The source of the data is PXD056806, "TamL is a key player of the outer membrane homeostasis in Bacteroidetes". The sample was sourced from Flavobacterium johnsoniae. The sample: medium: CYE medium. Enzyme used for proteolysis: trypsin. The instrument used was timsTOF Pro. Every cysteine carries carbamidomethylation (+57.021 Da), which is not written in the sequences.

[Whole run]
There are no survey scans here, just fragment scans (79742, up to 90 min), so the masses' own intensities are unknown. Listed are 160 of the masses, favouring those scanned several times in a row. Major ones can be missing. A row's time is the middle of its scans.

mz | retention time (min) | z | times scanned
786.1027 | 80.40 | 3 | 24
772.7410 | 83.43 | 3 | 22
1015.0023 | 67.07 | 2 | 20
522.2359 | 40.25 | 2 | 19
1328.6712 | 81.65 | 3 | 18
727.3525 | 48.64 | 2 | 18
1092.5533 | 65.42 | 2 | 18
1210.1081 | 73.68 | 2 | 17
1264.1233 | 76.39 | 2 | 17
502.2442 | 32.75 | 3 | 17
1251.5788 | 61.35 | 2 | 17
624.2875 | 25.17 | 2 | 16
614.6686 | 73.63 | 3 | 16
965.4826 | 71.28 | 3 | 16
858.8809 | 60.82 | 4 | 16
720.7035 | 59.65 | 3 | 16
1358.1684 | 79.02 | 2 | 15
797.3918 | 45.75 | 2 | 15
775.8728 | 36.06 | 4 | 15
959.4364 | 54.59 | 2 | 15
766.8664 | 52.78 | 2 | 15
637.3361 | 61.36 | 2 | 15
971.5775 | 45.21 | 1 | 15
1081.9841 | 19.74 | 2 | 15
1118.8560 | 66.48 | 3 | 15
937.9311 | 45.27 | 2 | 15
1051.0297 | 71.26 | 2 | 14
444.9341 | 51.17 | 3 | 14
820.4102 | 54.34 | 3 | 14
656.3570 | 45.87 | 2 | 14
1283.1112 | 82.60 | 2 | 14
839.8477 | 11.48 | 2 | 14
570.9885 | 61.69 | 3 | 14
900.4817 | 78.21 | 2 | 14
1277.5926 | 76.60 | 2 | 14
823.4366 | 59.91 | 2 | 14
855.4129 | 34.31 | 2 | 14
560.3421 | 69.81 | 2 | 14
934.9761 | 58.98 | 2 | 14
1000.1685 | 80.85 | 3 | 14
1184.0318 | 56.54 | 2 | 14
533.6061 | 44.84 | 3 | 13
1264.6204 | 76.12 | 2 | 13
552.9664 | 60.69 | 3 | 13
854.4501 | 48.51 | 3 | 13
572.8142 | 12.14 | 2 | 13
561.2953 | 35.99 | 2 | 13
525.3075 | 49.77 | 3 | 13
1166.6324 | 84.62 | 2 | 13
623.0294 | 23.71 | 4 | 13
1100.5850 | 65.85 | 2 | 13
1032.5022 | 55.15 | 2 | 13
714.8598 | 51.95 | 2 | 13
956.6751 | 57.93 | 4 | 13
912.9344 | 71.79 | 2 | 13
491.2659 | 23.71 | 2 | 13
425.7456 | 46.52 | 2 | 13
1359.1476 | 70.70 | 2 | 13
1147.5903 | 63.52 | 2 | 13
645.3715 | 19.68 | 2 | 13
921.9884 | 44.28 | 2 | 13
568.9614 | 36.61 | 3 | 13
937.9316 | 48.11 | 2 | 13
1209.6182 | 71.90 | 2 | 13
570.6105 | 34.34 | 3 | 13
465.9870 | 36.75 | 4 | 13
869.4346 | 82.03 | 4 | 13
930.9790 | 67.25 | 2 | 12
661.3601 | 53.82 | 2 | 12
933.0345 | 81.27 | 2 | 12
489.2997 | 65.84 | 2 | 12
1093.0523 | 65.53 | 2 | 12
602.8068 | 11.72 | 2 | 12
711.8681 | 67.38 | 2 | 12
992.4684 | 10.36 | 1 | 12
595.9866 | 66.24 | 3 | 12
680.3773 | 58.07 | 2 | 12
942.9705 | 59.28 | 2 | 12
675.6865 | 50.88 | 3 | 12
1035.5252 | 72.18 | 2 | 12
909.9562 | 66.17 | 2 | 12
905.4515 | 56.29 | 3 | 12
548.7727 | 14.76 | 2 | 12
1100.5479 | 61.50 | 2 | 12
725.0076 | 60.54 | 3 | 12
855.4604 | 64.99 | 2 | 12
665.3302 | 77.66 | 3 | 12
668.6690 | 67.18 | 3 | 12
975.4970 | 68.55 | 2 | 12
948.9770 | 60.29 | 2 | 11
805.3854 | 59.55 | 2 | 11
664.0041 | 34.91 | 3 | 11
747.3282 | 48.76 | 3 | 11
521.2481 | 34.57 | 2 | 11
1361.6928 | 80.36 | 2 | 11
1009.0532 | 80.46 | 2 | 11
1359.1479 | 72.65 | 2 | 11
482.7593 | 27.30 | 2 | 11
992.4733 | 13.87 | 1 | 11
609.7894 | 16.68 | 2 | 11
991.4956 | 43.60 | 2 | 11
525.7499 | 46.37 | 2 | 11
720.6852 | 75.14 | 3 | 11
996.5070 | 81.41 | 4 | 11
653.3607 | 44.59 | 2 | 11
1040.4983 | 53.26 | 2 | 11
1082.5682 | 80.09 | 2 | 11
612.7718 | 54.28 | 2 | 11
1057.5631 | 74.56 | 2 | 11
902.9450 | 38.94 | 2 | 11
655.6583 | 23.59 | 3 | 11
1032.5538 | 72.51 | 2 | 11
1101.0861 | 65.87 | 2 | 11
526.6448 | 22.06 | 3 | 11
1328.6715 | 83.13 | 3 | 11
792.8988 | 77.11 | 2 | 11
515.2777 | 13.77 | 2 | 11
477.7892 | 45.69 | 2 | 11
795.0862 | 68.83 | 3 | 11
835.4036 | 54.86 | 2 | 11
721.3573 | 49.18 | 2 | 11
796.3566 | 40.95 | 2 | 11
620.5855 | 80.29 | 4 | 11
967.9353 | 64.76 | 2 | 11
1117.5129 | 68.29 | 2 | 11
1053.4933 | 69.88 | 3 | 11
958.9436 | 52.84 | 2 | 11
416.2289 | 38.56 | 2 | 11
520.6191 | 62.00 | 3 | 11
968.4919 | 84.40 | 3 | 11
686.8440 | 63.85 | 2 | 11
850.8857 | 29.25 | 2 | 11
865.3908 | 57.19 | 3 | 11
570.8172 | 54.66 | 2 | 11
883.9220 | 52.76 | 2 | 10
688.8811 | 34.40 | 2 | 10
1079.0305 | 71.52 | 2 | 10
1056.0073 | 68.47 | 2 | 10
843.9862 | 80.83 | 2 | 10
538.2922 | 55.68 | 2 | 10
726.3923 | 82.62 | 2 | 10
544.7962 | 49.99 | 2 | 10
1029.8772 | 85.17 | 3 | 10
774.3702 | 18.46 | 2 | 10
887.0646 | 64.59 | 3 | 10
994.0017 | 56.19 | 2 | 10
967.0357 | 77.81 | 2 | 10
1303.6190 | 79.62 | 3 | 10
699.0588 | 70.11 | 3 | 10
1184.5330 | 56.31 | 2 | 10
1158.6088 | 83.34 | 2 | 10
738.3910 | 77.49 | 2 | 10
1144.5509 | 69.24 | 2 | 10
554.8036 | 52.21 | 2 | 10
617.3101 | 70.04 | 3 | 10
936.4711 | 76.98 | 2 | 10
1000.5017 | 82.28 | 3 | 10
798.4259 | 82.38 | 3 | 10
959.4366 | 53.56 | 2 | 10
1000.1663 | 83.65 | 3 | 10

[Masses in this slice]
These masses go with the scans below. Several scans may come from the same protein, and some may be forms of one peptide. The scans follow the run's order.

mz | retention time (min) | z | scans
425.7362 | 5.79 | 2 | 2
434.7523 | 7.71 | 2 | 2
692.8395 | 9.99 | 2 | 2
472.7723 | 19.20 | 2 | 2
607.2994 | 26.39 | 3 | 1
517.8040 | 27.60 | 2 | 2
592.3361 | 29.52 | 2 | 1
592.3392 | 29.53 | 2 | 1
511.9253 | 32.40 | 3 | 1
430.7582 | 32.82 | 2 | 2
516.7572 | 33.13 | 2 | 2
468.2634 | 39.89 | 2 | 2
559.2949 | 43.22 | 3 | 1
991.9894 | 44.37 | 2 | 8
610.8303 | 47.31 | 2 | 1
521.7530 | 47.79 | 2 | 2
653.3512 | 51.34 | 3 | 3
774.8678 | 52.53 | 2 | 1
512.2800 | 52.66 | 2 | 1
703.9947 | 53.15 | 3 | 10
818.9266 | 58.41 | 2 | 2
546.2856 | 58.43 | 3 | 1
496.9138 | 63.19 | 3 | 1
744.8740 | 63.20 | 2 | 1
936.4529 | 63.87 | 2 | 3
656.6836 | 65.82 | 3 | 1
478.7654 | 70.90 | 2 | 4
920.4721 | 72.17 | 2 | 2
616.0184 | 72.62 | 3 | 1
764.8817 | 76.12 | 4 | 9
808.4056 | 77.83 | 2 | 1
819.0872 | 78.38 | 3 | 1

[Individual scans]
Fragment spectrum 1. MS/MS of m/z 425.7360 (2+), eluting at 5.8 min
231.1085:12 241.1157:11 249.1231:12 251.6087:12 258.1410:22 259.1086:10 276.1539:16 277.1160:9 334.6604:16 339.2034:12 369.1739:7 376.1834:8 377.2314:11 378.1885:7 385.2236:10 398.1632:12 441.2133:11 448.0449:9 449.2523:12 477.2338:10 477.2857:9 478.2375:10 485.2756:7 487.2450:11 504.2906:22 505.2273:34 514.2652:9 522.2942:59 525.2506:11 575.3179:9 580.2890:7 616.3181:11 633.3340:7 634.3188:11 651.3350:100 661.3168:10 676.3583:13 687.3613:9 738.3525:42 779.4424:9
Assigned peaks: [(276.1539, "y(2)"), (522.2942, "y(4)"), (651.3350, "y(5)"), (779.4424, "y(6)"), (575.3179, "b(5)"), (258.1410, "y(2)-H2O"), (504.2906, "y(4)-H2O"), (633.3340, "y(5)-H2O"), (634.3188, "y(5)-NH3"), (249.1231, "internal EF-CO"), (259.1086, "internal EF-H2O"), (277.1160, "internal EF"), (505.2273, "internal EFVE")]
Proposed sequence: AKEFVEK - fairly high
Protein: RagB/SusD domain protein (Fjoh_2712, A5FGD1)

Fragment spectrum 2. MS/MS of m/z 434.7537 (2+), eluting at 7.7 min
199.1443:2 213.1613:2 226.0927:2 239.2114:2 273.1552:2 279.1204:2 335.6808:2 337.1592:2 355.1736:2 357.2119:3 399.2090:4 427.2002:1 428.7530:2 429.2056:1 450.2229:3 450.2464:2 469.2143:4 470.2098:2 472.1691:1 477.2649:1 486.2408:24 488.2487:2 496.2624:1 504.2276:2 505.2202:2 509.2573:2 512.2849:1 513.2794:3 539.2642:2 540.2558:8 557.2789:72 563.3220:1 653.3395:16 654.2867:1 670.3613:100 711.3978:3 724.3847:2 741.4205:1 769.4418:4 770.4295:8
Assigned peaks: [(399.2090, "y(3)"), (486.2408, "y(4)"), (557.2789, "y(5)"), (670.3613, "y(6)"), (335.6808, "y(6)^2"), (199.1443, "b(2)"), (469.2143, "y(4)-NH3"), (539.2642, "y(5)-H2O"), (540.2558, "y(5)-NH3"), (653.3395, "y(6)-NH3"), (213.1613, "internal VI")]
Proposed sequence: VVIASSHR - high
Protein: ElaA protein (SAMN05444388_104287, A0A1M5MTH6)

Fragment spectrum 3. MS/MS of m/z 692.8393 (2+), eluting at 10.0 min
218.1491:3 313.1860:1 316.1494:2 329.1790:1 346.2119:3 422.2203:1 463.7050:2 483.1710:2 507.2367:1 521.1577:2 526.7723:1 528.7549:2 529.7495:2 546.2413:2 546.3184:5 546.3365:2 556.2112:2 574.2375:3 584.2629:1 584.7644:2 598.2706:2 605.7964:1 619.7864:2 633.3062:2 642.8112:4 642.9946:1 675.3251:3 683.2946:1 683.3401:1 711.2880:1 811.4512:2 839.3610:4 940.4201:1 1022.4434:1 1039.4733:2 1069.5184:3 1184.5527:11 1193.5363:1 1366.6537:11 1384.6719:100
Assigned peaks: [(218.1491, "y(2)"), (346.2119, "y(3)"), (546.3184, "y(5)"), (811.4512, "y(7)"), (1069.5184, "y(9)"), (1184.5527, "y(10)"), (316.1494, "b(3)"), (574.2375, "b(5)"), (711.2880, "b(6)"), (839.3610, "b(7)"), (463.7050, "b(8)^2"), (1039.4733, "b(9)"), (584.2629, "b(10)^2"), (619.7864, "b(11)^2"), (329.1790, "y(3)-NH3"), (633.3062, "y(11)-H2O^2"), (1022.4434, "b(9)-NH3"), (546.2413, "a(5)"), (683.2946, "a(6)"), (1384.6719, "precursor"), (313.1860, "internal IQA"), (584.7644, "b(10)^2 iso1")]
Proposed sequence: TVDEEHQSIQAK - high
Protein: Uncharacterized protein (Fjoh_4154, A5FCA6)

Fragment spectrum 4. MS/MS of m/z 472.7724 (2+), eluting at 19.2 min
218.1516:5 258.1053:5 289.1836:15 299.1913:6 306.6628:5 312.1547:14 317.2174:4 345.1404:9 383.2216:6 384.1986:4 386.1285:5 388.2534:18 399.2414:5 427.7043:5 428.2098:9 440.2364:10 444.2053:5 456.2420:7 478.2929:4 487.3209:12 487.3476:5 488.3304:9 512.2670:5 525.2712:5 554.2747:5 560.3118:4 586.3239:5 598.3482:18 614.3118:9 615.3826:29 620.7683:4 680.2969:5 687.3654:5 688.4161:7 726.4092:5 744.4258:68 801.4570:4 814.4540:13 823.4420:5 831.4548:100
Assigned peaks: [(218.1516, "y(2)"), (289.1836, "y(3)"), (388.2534, "y(4)"), (487.3209, "y(5)"), (615.3826, "y(6)"), (744.4258, "y(7)"), (831.4548, "y(8)"), (598.3482, "y(6)-NH3"), (726.4092, "y(7)-H2O"), (312.1547, "b(3)-H2O"), (258.1053, "internal EQ"), (345.1404, "internal SEQ"), (444.2053, "internal SEQV"), (456.2420, "internal EQVV")]
Proposed sequence: LSEQVVAAK - high
Protein: Trigger factor, N-terminal domain protein (Fjoh_1701, A5FJ86)

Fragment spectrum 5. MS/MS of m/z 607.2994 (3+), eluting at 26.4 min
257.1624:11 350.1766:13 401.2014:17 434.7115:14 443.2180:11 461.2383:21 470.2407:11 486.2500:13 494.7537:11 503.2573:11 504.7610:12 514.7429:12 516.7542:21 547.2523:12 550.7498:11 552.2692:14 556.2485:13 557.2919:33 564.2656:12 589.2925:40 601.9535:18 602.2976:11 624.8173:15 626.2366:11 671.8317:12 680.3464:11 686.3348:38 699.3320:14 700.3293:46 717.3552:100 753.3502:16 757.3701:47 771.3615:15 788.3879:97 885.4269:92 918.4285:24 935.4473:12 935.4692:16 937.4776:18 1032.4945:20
Assigned peaks: [(461.2383, "y(4)"), (589.2925, "y(5)"), (717.3552, "y(6)"), (788.3879, "y(7)"), (935.4473, "y(8)"), (486.2500, "b(4)"), (557.2919, "b(5)"), (686.3348, "b(6)"), (757.3701, "b(7)"), (885.4269, "b(8)"), (443.2180, "b(8)^2"), (1032.4945, "b(9)"), (516.7542, "b(9)^2"), (552.2692, "b(10)^2"), (257.1624, "y(2)-H2O"), (699.3320, "y(6)-H2O"), (700.3293, "y(6)-NH3"), (350.1766, "y(6)-H2O^2"), (771.3615, "y(7)-NH3"), (918.4285, "y(8)-NH3"), (434.7115, "b(8)-NH3^2")]
Proposed sequence: IKEDAEAQFAQQADQK - high
Protein: Trigger factor, N-terminal domain protein (Fjoh_1701, A5FJ86)

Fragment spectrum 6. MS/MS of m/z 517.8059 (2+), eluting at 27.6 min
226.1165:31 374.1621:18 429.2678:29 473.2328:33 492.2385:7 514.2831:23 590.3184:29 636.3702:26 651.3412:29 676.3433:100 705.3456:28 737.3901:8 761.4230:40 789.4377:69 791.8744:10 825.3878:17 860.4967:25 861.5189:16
Assigned peaks: [(636.3702, "y(5)"), (676.3433, "b(5)"), (789.4377, "b(6)"), (860.4967, "y(7)-H2O")]
Proposed sequence: RELNYLVK - medium
Protein: Uncharacterized protein (Fjoh_4154, A5FCA6), if the peptide is right

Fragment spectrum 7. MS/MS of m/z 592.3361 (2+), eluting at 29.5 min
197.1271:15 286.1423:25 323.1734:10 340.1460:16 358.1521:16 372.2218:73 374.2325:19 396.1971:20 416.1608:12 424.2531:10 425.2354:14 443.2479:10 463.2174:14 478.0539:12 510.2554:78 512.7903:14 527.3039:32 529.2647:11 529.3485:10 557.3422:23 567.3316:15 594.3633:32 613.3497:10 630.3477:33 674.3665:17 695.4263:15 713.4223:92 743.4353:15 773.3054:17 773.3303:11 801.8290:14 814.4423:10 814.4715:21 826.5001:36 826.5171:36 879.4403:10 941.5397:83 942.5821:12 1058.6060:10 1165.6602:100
Assigned peaks: [(372.2218, "y(3)"), (557.3422, "y(5)"), (713.4223, "y(7)"), (826.5171, "y(8)"), (941.5397, "y(9)"), (340.1460, "b(3)-H2O"), (510.2554, "b(5)-H2O")]
Proposed sequence: EIDLGVGKPQK - high
Protein: Uncharacterized protein (Fjoh_3723, A5FDI8)

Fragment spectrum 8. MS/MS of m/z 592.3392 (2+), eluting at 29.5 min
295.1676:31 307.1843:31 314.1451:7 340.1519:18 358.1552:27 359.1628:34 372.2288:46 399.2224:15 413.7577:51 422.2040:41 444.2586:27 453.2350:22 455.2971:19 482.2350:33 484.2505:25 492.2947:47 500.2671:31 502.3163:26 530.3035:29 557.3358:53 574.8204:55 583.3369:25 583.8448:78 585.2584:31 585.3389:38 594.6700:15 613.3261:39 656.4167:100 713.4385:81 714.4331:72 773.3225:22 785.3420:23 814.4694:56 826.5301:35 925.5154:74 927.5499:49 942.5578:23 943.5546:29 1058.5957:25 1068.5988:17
The same precursor as scan 7 and at about the same time. Shared peaks include that scan's y(3), y(5), y(7) and y(8).
Assigned peaks: [(372.2288, "y(3)"), (557.3358, "y(5)"), (656.4167, "y(6)"), (713.4385, "y(7)"), (826.5301, "y(8)"), (413.7577, "y(8)^2"), (358.1552, "b(3)"), (340.1519, "b(3)-H2O"), (453.2350, "b(4)-H2O"), (583.3369, "precursor-H2O^2")]
Proposed sequence: EIDLGVGKPQK - high
Protein: Uncharacterized protein (Fjoh_3723, A5FDI8)

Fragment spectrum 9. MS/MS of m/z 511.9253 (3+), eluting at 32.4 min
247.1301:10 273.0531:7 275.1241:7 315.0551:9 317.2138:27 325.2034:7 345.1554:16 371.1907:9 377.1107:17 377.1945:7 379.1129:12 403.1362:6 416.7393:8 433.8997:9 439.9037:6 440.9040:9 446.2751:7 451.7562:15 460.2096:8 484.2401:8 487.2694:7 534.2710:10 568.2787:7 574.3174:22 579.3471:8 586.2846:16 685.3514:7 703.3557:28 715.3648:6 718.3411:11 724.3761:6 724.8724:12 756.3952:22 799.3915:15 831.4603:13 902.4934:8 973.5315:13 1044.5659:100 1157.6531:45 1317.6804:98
Assigned peaks: -
Proposed sequence: unidentified

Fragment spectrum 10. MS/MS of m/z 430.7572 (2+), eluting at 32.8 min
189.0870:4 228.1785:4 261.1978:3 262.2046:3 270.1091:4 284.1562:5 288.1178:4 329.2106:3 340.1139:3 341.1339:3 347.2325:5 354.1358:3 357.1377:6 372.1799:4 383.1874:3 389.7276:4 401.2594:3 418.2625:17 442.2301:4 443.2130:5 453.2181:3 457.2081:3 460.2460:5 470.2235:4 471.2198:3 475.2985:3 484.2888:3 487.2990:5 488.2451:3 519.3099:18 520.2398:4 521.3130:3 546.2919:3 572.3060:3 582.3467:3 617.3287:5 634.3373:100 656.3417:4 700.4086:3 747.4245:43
Assigned peaks: [(347.2325, "y(3)"), (418.2625, "y(4)"), (519.3099, "y(5)"), (634.3373, "y(6)"), (747.4245, "y(7)"), (329.2106, "y(3)-H2O"), (270.1091, "internal DTA-H2O"), (288.1178, "internal DTA")]
Proposed sequence: LIDTASLK - high
Protein: Phospholipid/glycerol acyltransferase (Fjoh_0833, A5FLQ1)

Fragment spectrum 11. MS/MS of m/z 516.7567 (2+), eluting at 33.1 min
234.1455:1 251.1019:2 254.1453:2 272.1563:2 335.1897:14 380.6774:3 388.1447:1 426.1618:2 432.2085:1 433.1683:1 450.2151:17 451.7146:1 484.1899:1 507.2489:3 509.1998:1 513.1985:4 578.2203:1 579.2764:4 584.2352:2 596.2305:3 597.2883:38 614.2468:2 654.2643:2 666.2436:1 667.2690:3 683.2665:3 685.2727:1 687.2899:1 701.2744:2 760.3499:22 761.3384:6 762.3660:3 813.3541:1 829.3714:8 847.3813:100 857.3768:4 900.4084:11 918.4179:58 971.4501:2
Assigned peaks: [(234.1455, "y(2)"), (335.1897, "y(3)"), (450.2151, "y(4)"), (597.2883, "y(5)"), (760.3499, "y(6)"), (380.6774, "y(6)^2"), (847.3813, "y(7)"), (918.4179, "y(8)"), (272.1563, "b(3)"), (432.2085, "y(4)-H2O"), (579.2764, "y(5)-H2O"), (829.3714, "y(7)-H2O"), (900.4084, "y(8)-H2O"), (254.1453, "b(3)-H2O"), (507.2489, "precursor-H2O^2"), (251.1019, "internal SY"), (426.1618, "internal YFD"), (513.1985, "internal SYFD")]
Proposed sequence: IASYFDTSK picked at isotope +1 - fairly high
Protein: RagB/SusD domain protein (Fjoh_4558, A5FB66)

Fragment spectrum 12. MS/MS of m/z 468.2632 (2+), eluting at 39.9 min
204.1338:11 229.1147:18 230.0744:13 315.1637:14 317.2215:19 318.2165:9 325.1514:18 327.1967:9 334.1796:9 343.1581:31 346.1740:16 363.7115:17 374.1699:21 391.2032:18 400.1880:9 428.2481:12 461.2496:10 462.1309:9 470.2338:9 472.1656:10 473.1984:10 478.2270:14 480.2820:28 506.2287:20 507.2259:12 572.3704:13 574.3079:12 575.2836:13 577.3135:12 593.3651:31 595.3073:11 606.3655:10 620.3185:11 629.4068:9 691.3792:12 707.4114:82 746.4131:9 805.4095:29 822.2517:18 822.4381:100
Assigned peaks: [(204.1338, "y(2)"), (317.2215, "y(3)"), (480.2820, "y(4)"), (593.3651, "y(5)"), (707.4114, "y(6)"), (822.4381, "y(7)"), (229.1147, "b(2)"), (343.1581, "b(3)"), (805.4095, "y(7)-NH3"), (325.1514, "b(3)-H2O"), (315.1637, "a(3)")]
Proposed sequence: IDNLYLGK - high
Protein: Copper-exporting ATPase (Fjoh_2536, A5FGV9)

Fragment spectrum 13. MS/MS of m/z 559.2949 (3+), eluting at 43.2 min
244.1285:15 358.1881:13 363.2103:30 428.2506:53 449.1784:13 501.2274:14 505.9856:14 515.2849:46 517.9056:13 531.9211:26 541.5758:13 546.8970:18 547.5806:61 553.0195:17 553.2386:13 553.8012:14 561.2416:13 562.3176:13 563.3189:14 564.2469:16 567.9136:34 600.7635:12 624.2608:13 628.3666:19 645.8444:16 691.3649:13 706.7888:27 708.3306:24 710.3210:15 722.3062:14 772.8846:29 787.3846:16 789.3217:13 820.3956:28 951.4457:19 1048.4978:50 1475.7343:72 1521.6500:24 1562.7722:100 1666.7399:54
Assigned peaks: [(562.3176, "y(5)"), (691.3649, "y(6)"), (820.3956, "y(7)"), (951.4457, "y(8)"), (1048.4978, "y(9)"), (1475.7343, "y(13)"), (1562.7722, "y(14)"), (515.2849, "b(5)"), (628.3666, "b(6)"), (363.2103, "b(7)^2"), (772.8846, "y(14)-H2O^2"), (244.1285, "internal DK"), (428.2506, "internal ADKI")]
Proposed sequence: LSADKIPMEESQSLK - fairly high
Protein: Metal dependent phosphohydrolase (Fjoh_2905, A5FFU3)

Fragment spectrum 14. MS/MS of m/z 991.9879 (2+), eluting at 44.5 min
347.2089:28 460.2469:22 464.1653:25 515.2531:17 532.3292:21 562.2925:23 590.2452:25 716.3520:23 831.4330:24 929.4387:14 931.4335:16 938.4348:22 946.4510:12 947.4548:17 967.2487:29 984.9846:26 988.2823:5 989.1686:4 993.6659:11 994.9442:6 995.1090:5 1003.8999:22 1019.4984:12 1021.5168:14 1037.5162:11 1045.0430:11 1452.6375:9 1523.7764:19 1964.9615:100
Assigned peaks: -
Proposed sequence: no reliable match

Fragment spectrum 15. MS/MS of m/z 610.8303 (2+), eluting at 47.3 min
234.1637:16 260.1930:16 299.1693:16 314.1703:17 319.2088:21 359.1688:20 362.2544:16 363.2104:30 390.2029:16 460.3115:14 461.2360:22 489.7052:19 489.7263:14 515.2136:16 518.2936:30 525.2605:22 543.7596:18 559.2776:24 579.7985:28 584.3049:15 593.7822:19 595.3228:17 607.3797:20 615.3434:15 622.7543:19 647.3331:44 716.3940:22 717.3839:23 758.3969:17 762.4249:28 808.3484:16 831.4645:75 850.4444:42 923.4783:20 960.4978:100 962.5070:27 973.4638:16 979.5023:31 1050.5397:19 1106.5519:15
Assigned peaks: [(518.2936, "y(5)"), (647.3331, "y(6)"), (831.4645, "y(8)"), (960.4978, "y(9)"), (390.2029, "b(3)"), (461.2360, "b(4)"), (314.1703, "internal IEA")]
Proposed sequence: FIEAIENGTVK - high
Protein: Uncharacterized protein (Fjoh_4154, A5FCA6)

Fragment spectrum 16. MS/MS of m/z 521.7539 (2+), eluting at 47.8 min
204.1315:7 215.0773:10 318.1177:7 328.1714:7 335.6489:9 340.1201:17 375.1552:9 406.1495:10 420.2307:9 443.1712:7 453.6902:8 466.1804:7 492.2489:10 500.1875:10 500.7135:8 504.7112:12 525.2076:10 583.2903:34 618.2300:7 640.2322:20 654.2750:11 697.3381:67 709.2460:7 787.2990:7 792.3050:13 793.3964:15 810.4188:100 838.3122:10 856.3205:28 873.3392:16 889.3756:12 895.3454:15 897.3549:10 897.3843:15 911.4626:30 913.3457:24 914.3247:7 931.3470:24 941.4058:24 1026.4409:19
Assigned peaks: [(420.2307, "y(3)"), (583.2903, "y(4)"), (697.3381, "y(5)"), (810.4188, "y(6)"), (911.4626, "y(7)"), (793.3964, "y(6)-NH3"), (328.1714, "b(3)-H2O"), (492.2489, "internal TLNY")]
Proposed sequence: MTLNYCIK - high
Protein: ElaA protein (SAMN05444388_104287, A0A1M5MTH6)

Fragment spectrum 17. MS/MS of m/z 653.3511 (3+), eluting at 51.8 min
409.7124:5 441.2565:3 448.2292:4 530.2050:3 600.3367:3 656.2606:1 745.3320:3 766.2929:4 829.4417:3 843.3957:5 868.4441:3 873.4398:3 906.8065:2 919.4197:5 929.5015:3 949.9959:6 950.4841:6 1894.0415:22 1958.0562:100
Assigned peaks: -
Proposed sequence: unknown

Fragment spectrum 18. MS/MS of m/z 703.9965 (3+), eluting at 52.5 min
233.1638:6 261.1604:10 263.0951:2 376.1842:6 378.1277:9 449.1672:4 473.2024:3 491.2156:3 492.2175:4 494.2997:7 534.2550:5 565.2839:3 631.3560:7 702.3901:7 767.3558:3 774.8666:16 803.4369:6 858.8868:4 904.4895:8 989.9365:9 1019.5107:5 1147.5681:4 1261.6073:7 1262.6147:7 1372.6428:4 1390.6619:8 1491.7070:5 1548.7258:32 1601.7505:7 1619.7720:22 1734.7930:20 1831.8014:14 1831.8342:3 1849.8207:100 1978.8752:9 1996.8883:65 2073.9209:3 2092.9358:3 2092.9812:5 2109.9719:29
Assigned peaks: [(494.2997, "y(4)"), (631.3560, "y(5)"), (702.3901, "y(6)"), (803.4369, "y(7)"), (904.4895, "y(8)"), (1019.5107, "y(9)"), (1147.5681, "y(10)"), (1261.6073, "y(11)"), (1390.6619, "y(12)"), (1491.7070, "y(13)"), (1548.7258, "y(14)"), (774.8666, "y(14)^2"), (1619.7720, "y(15)"), (1734.7930, "y(16)"), (1849.8207, "y(17)"), (1996.8883, "y(18)"), (261.1604, "b(2)"), (376.1842, "b(3)"), (491.2156, "b(4)"), (565.2839, "y(10)-H2O^2"), (1372.6428, "y(12)-H2O"), (1601.7505, "y(15)-H2O"), (858.8868, "y(16)-H2O^2"), (1831.8014, "y(17)-H2O"), (1978.8752, "y(18)-H2O"), (989.9365, "y(18)-H2O^2"), (473.2024, "b(4)-H2O"), (233.1638, "a(2)"), (2109.9719, "precursor"), (378.1277, "internal FDD"), (449.1672, "internal FDDA"), (1262.6147, "y(11) iso1")]
Proposed sequence: IFDDAGTENQDTTAHSFLK - high
Protein: Uracil phosphoribosyltransferase (SAMN05444388_101904, A0A1M6PUK5)

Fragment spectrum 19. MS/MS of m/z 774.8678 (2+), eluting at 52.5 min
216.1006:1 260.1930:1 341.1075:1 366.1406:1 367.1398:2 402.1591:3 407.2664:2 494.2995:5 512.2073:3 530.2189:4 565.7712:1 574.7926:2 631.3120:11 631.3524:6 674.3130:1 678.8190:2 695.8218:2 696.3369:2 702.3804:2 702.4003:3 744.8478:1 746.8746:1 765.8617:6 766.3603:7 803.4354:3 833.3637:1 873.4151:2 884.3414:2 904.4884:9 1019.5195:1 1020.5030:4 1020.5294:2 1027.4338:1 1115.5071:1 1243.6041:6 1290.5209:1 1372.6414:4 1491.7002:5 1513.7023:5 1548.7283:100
Compared with scan 18, the neutral mass is about 561.25 Da lighter. Shared peaks include scan 18's y(4), y(5), y(6), y(7), y(8), y(9) and y(13).
Assigned peaks: [(260.1930, "y(2)"), (407.2664, "y(3)"), (494.2995, "y(4)"), (631.3524, "y(5)"), (702.4003, "y(6)"), (803.4354, "y(7)"), (904.4884, "y(8)"), (1019.5195, "y(9)"), (631.3120, "y(11)^2"), (695.8218, "y(12)^2"), (1491.7002, "y(13)"), (402.1591, "b(4)"), (530.2189, "b(5)"), (565.7712, "y(10)-NH3^2"), (1243.6041, "y(11)-H2O"), (1372.6414, "y(12)-H2O"), (512.2073, "b(5)-H2O"), (765.8617, "precursor-H2O^2"), (766.3603, "precursor-NH3^2"), (1548.7283, "precursor")]
Proposed sequence: GTENQDTTAHSFLK - high
Protein: Uracil phosphoribosyltransferase (SAMN05444388_101904, A0A1M6PUK5)

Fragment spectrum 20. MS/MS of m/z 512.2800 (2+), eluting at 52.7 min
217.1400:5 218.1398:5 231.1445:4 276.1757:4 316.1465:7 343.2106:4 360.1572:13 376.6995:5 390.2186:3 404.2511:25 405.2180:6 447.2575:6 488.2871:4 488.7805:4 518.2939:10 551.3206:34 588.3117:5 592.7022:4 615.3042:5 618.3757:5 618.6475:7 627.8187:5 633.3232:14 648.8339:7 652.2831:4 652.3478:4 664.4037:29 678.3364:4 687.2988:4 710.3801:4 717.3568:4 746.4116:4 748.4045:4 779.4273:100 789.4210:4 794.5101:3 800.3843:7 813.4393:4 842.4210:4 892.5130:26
Assigned peaks: [(404.2511, "y(3)"), (551.3206, "y(4)"), (664.4037, "y(5)"), (779.4273, "y(6)"), (390.2186, "y(6)^2"), (892.5130, "y(7)"), (360.1572, "b(3)"), (748.4045, "b(6)"), (217.1400, "a(2)"), (518.2939, "internal IFKE")]
Proposed sequence: MLDIFKEK - high
Protein: Trigger factor, N-terminal domain protein (Fjoh_1701, A5FJ86)

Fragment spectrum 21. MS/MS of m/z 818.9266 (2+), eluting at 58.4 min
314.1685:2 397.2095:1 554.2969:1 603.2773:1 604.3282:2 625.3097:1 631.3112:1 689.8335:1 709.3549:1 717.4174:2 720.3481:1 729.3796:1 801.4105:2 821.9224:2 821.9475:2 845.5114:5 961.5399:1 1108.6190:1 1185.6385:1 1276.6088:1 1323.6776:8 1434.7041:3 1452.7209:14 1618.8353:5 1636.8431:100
Assigned peaks: [(604.3282, "y(5)"), (717.4174, "y(6)"), (845.5114, "y(7)"), (554.2969, "y(9)^2"), (1323.6776, "y(11)"), (1452.7209, "y(12)"), (314.1685, "b(3)"), (1276.6088, "b(11)"), (1434.7041, "y(12)-H2O"), (397.2095, "b(4)-H2O"), (1636.8431, "precursor")]
Proposed sequence: AIETDFDKINETLK - high
Protein: Alkyl hydroperoxide reductase/ Thiol specific antioxidant/ Mal allergen (Fjoh_3503, A5FE43)

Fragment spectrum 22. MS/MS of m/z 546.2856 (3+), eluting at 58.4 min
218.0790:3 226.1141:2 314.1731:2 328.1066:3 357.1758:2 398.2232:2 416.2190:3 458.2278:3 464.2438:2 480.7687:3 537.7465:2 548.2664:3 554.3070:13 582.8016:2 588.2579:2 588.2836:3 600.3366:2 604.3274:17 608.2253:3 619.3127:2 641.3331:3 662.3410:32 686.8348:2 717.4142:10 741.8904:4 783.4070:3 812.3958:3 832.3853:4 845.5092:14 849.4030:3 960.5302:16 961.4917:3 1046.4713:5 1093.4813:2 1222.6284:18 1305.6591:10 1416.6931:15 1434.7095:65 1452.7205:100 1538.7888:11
Same neutral mass as scan 21, at another charge and at about the same time. Shared peaks include scan 21's b(3), y(5), y(6), y(7), y(9)^2 and y(12).
Assigned peaks: [(604.3274, "y(5)"), (717.4142, "y(6)"), (845.5092, "y(7)"), (960.5302, "y(8)"), (480.7687, "y(8)^2"), (554.3070, "y(9)^2"), (1222.6284, "y(10)"), (662.3410, "y(11)^2"), (1452.7205, "y(12)"), (783.4070, "y(13)^2"), (314.1731, "b(3)"), (1305.6591, "y(11)-H2O"), (1434.7095, "y(12)-H2O"), (357.1758, "internal INE"), (458.2278, "internal INET")]
Proposed sequence: AIETDFDKINETLK - high
Protein: Alkyl hydroperoxide reductase/ Thiol specific antioxidant/ Mal allergen (Fjoh_3503, A5FE43)

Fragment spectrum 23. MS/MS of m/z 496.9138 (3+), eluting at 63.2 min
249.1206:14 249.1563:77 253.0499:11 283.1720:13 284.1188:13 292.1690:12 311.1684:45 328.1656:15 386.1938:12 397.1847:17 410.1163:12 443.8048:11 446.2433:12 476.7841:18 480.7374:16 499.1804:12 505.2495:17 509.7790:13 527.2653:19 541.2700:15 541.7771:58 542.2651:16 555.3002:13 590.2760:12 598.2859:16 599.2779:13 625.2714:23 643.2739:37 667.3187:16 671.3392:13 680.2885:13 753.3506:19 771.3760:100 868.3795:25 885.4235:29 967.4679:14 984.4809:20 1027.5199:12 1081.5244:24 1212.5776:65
Assigned peaks: [(527.2653, "y(4)"), (771.3760, "y(6)"), (386.1938, "y(6)^2"), (885.4235, "y(7)"), (984.4809, "y(8)"), (1081.5244, "y(9)"), (541.2700, "y(9)^2"), (1212.5776, "y(10)"), (505.2495, "b(4)"), (868.3795, "y(7)-NH3"), (967.4679, "y(8)-NH3"), (598.2859, "y(10)-NH3^2"), (249.1563, "a(2)"), (311.1684, "internal PVN"), (328.1656, "internal MPV"), (625.2714, "internal PFENH")]
Proposed sequence: YIMPVNPFENHK - high
Protein: Phospholipid/glycerol acyltransferase (Fjoh_0833, A5FLQ1)

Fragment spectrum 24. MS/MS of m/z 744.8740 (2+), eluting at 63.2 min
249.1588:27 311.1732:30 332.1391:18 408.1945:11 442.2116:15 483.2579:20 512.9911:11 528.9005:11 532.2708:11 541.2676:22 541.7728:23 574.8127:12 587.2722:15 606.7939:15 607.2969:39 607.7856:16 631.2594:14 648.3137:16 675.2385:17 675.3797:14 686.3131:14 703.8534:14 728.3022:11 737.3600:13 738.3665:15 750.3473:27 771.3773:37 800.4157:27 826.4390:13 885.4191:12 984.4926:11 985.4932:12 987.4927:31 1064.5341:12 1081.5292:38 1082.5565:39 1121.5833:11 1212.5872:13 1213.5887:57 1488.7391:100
Same neutral mass as scan 23, in a different charge state and at about the same time. Shared peaks include that scan's y(6), y(7), y(8), y(9), y(9)^2 and y(10).
Assigned peaks: [(771.3773, "y(6)"), (885.4191, "y(7)"), (984.4926, "y(8)"), (1081.5292, "y(9)"), (541.2676, "y(9)^2"), (1212.5872, "y(10)"), (606.7939, "y(10)^2"), (408.1945, "b(3)"), (532.2708, "y(9)-H2O^2"), (249.1588, "a(2)"), (311.1732, "internal PVN"), (442.2116, "internal MPVN"), (541.7728, "y(9)^2 iso1"), (985.4932, "y(8) iso1")]
Proposed sequence: YIMPVNPFENHK - fairly high
Protein: Phospholipid/glycerol acyltransferase (Fjoh_0833, A5FLQ1)

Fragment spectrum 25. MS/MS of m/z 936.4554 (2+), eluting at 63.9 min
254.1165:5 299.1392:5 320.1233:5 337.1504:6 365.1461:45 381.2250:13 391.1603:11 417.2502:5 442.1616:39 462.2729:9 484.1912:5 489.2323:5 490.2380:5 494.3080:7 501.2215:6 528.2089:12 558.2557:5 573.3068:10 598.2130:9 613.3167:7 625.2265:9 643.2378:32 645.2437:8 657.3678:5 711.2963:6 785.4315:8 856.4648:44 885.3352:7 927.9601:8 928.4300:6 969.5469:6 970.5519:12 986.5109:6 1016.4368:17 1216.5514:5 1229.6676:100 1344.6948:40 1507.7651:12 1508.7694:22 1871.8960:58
Assigned peaks: [(381.2250, "y(3)"), (494.3080, "y(4)"), (657.3678, "y(5)"), (785.4315, "y(6)"), (856.4648, "y(7)"), (969.5469, "y(8)"), (1229.6676, "y(10)"), (1344.6948, "y(11)"), (1507.7651, "y(12)"), (365.1461, "b(3)"), (528.2089, "b(4)"), (643.2378, "b(5)"), (1016.4368, "b(8)"), (625.2265, "b(5)-H2O"), (885.3352, "b(7)-H2O"), (337.1504, "a(3)"), (1871.8960, "precursor"), (442.1616, "internal YYD"), (489.2323, "internal DPYI"), (573.3068, "internal PYIAQ")]
Proposed sequence: SNYYDPYIAQYIHPK - high
Protein: Phospholipid/glycerol acyltransferase (Fjoh_0833, A5FLQ1)

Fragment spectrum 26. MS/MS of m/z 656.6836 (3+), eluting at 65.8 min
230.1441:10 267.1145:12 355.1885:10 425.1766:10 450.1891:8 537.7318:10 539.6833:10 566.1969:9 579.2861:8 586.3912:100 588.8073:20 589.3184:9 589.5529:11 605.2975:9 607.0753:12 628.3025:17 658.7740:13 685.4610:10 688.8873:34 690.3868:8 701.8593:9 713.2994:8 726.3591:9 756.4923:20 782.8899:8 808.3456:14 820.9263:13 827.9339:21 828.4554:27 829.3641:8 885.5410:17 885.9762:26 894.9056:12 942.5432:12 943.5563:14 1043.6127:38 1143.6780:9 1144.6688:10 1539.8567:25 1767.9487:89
Assigned peaks: [(586.3912, "y(5)"), (685.4610, "y(6)"), (756.4923, "y(7)"), (885.5410, "y(8)"), (942.5432, "y(9)"), (1043.6127, "y(10)"), (688.8873, "y(13)^2"), (1539.8567, "y(14)"), (827.9339, "y(15)^2"), (1767.9487, "y(16)"), (808.3456, "b(7)-H2O")]
Proposed sequence: AEIDYSFVTGEAVPITKK - high
Protein: Copper-exporting ATPase (Fjoh_2536, A5FGV9)

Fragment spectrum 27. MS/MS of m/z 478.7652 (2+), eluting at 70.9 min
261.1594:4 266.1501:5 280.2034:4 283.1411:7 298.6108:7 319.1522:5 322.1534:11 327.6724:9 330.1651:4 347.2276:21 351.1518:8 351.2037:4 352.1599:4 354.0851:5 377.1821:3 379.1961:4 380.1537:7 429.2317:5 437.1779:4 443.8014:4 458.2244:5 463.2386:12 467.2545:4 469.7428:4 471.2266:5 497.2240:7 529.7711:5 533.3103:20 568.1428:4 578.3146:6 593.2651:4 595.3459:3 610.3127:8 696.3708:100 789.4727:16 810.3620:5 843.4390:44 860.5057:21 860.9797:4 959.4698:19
Assigned peaks: [(347.2276, "y(3)"), (533.3103, "y(4)"), (696.3708, "y(5)"), (843.4390, "y(6)"), (261.1594, "b(2)")]
Proposed sequence: LFYWLSK - high
Protein: Phospholipid/glycerol acyltransferase (Fjoh_0833, A5FLQ1)

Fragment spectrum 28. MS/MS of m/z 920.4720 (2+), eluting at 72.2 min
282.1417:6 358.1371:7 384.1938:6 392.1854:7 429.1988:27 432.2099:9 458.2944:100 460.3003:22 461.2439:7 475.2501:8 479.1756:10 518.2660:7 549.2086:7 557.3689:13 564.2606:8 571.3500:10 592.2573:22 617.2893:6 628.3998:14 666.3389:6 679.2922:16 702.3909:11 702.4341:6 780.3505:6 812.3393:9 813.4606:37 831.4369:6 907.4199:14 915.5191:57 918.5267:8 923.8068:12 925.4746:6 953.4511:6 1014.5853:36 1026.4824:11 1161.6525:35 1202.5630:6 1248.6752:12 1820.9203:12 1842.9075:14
Against scan 26, this peptide measures about 128.10 Da lighter. Moved by the same mass: that scan's y(5) to 458.2944 (y(4) here), y(6) to 557.3689 (y(5) here), y(7) to 628.3998 (y(6) here), y(10) to 915.5191 (y(9) here).
Assigned peaks: [(458.2944, "y(4)"), (557.3689, "y(5)"), (628.3998, "y(6)"), (915.5191, "y(9)"), (1014.5853, "y(10)"), (1161.6525, "y(11)"), (1248.6752, "y(12)"), (429.1988, "b(4)"), (592.2573, "b(5)"), (679.2922, "b(6)"), (1026.4824, "b(9)"), (907.4199, "b(8)-H2O")]
Proposed sequence: AEIDYSFVTGEAVPITK - high
Protein: Copper-exporting ATPase (Fjoh_2536, A5FGV9)
Probably mixed in: LADTYLMEAEALGGTGAR (2+, m/z 919.95): y(5) 461.2439, y(6) 518.2660, y(8) 702.3909, y(9) 831.4369

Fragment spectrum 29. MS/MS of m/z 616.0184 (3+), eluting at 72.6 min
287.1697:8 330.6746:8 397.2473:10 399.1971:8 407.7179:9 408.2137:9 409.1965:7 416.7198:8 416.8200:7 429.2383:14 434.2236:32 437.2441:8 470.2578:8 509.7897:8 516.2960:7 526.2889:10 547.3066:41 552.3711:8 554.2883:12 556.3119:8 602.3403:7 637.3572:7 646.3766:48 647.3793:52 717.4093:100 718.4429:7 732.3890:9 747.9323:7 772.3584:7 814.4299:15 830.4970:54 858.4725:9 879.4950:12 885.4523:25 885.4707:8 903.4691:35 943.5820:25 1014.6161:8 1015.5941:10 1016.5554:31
Assigned peaks: [(434.2236, "y(4)"), (547.3066, "y(5)"), (646.3766, "y(6)"), (717.4093, "y(7)"), (830.4970, "y(8)"), (943.5820, "y(9)"), (1014.6161, "y(10)"), (747.9323, "y(16)^2"), (330.6746, "b(7)^2"), (416.7198, "b(9)^2"), (903.4691, "b(10)"), (1016.5554, "b(11)"), (814.4299, "b(9)-H2O"), (407.7179, "b(9)-H2O^2"), (885.4523, "b(10)-H2O"), (556.3119, "b(12)-H2O^2")]
Proposed sequence: TLHPPGGATALIAVIGTEK - high
Protein: HPP family protein (SAMN05444388_102496, A0A1M6WVE2)

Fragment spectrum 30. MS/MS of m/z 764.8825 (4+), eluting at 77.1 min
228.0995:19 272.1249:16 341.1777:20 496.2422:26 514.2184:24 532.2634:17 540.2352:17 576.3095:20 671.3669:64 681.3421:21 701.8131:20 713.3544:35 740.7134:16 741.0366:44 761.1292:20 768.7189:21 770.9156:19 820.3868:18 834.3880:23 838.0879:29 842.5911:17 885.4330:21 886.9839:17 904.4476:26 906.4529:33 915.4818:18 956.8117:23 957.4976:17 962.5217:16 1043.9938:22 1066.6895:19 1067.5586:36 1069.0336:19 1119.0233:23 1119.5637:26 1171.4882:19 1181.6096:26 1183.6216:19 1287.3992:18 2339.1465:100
Assigned peaks: [(671.3669, "y(5)"), (1067.5586, "y(9)"), (906.4529, "y(15)^2"), (1069.0336, "y(18)^2"), (1119.5637, "y(19)^2"), (2339.1465, "y(20)"), (885.4330, "y(22)^3"), (956.8117, "y(24)^3"), (532.2634, "b(5)"), (1043.9938, "b(18)^2"), (272.1249, "b(3)-H2O"), (576.3095, "internal PVEHI")]
Proposed sequence: STTLEWTTPVEHIHGNWPGEIPHVYR - fairly high
Protein: Cytochrome c oxidase subunit I (BKM63_09205, A0A1J7CNE1)

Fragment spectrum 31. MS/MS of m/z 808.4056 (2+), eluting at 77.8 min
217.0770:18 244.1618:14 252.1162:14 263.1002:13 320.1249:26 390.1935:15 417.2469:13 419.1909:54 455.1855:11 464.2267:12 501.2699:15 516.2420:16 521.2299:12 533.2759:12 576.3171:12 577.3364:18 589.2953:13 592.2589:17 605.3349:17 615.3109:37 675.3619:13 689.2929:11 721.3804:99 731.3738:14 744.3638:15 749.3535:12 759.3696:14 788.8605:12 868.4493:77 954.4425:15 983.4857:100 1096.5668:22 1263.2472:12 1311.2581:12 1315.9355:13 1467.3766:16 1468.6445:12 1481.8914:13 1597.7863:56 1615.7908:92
Assigned peaks: [(244.1618, "y(2)"), (577.3364, "y(5)"), (721.3804, "y(7)"), (868.4493, "y(8)"), (983.4857, "y(9)"), (1096.5668, "y(10)"), (419.1909, "b(4)"), (615.3109, "b(6)-H2O"), (1615.7908, "precursor"), (263.1002, "internal FD"), (320.1249, "internal GFD")]
Proposed sequence: VGFDTIDFGSFVSPK - high
Protein: Hydroxymethylglutaryl-CoA lyase (SAMN05444388_10648, A0A1M5PU29)

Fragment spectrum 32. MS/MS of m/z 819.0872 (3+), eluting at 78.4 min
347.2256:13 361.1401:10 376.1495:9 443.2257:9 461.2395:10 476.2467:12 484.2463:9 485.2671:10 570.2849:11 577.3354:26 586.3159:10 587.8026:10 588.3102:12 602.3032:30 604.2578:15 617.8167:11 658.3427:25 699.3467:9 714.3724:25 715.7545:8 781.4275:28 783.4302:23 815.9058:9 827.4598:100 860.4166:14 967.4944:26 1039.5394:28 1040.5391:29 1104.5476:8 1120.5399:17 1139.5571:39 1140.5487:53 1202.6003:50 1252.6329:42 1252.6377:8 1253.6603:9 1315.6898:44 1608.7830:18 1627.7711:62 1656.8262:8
Assigned peaks: -
Proposed sequence: no peptide assigned
Part of the spectrum fits: KEAGVTAGLPDYINGWGFMVVTK (3+, m/z 818.42): y(5) 577.3354, b(6) 586.3159, y(7) 781.4275, b(9) 827.4598, b(11) 1039.5394, b(12) 1202.6003, b(13) 1315.6898

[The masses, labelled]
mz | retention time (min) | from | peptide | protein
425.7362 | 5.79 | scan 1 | AKEFVEK | RagB/SusD domain protein (A5FGD1)
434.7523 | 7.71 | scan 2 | VVIASSHR | ElaA protein (A0A1M5MTH6)
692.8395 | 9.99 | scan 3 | TVDEEHQSIQAK | Uncharacterized protein (A5FCA6)
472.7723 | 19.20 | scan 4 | LSEQVVAAK | Trigger factor, N-terminal domain protein (A5FJ86)
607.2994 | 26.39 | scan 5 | IKEDAEAQFAQQADQK | Trigger factor, N-terminal domain protein (A5FJ86)
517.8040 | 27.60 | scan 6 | RELNYLVK (uncertain) | Uncharacterized protein (A5FCA6), if the peptide is right
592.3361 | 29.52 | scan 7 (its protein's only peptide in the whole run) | EIDLGVGKPQK | Uncharacterized protein (A5FDI8) (rests on one peptide)
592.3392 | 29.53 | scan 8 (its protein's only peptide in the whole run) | EIDLGVGKPQK | Uncharacterized protein (A5FDI8) (rests on one peptide)
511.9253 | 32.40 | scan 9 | unassigned | -
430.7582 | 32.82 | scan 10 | LIDTASLK | Phospholipid/glycerol acyltransferase (A5FLQ1)
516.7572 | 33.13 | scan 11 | IASYFDTSK picked at isotope +1 | RagB/SusD domain protein (A5FB66)
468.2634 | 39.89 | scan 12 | IDNLYLGK | Copper-exporting ATPase (A5FGV9)
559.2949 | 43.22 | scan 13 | LSADKIPMEESQSLK | Metal dependent phosphohydrolase (A5FFU3)
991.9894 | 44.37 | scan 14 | unassigned | -
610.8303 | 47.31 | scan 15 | FIEAIENGTVK | Uncharacterized protein (A5FCA6)
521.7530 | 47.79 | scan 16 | MTLNYCIK | ElaA protein (A0A1M5MTH6)
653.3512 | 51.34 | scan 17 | unassigned | -
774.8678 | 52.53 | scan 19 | GTENQDTTAHSFLK | Uracil phosphoribosyltransferase (A0A1M6PUK5)
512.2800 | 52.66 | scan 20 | MLDIFKEK | Trigger factor, N-terminal domain protein (A5FJ86)
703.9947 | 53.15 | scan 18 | IFDDAGTENQDTTAHSFLK | Uracil phosphoribosyltransferase (A0A1M6PUK5)
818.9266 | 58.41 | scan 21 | AIETDFDKINETLK | Alkyl hydroperoxide reductase/ Thiol specific antioxidant/ Mal allergen (A5FE43)
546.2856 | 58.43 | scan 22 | AIETDFDKINETLK | Alkyl hydroperoxide reductase/ Thiol specific antioxidant/ Mal allergen (A5FE43)
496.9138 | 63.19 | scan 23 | YIMPVNPFENHK | Phospholipid/glycerol acyltransferase (A5FLQ1)
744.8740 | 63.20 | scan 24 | YIMPVNPFENHK | Phospholipid/glycerol acyltransferase (A5FLQ1)
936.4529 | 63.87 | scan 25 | SNYYDPYIAQYIHPK | Phospholipid/glycerol acyltransferase (A5FLQ1)
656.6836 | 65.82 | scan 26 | AEIDYSFVTGEAVPITKK | Copper-exporting ATPase (A5FGV9)
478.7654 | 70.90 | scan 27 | LFYWLSK | Phospholipid/glycerol acyltransferase (A5FLQ1)
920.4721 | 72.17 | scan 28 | AEIDYSFVTGEAVPITK | Copper-exporting ATPase (A5FGV9)
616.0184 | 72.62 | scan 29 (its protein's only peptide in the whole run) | TLHPPGGATALIAVIGTEK | HPP family protein (A0A1M6WVE2) (rests on one peptide)
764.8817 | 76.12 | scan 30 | STTLEWTTPVEHIHGNWPGEIPHVYR | Cytochrome c oxidase subunit I (A0A1J7CNE1)
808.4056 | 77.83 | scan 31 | VGFDTIDFGSFVSPK | Hydroxymethylglutaryl-CoA lyase (A0A1M5PU29)
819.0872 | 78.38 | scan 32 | unassigned | -

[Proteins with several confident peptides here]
- Scans 2 and 16: 2 peptides of ElaA protein (SAMN05444388_104287, A0A1M5MTH6). These scans cover residues 1-8 and 79-86 of its 148 residues.
- Scans 3 and 15: 2 peptides of Uncharacterized protein (Fjoh_4154, A5FCA6). These scans cover residues 20-30 and 322-333 of its 453 residues. Scan 6 may belong here too.
- Scans 4, 5 and 20: 3 peptides of Trigger factor, N-terminal domain protein (Fjoh_1701, A5FJ86). These scans cover residues 275-290 and 404-420 of its 440 residues.
- Scans 10, 23, 24, 25 and 27: 4 peptides of Phospholipid/glycerol acyltransferase (Fjoh_0833, A5FLQ1). These scans cover residues 125-136, 207-213, 278-285 and 483-497 of its 600 residues.
- Scans 12, 26 and 28: 3 peptides of Copper-exporting ATPase (Fjoh_2536, A5FGV9). These scans cover residues 347-364 and 602-609 of its 795 residues.
- Scans 18 and 19: 2 peptides of Uracil phosphoribosyltransferase (SAMN05444388_101904, A0A1M6PUK5). These scans cover residues 58-76 of its 76 residues.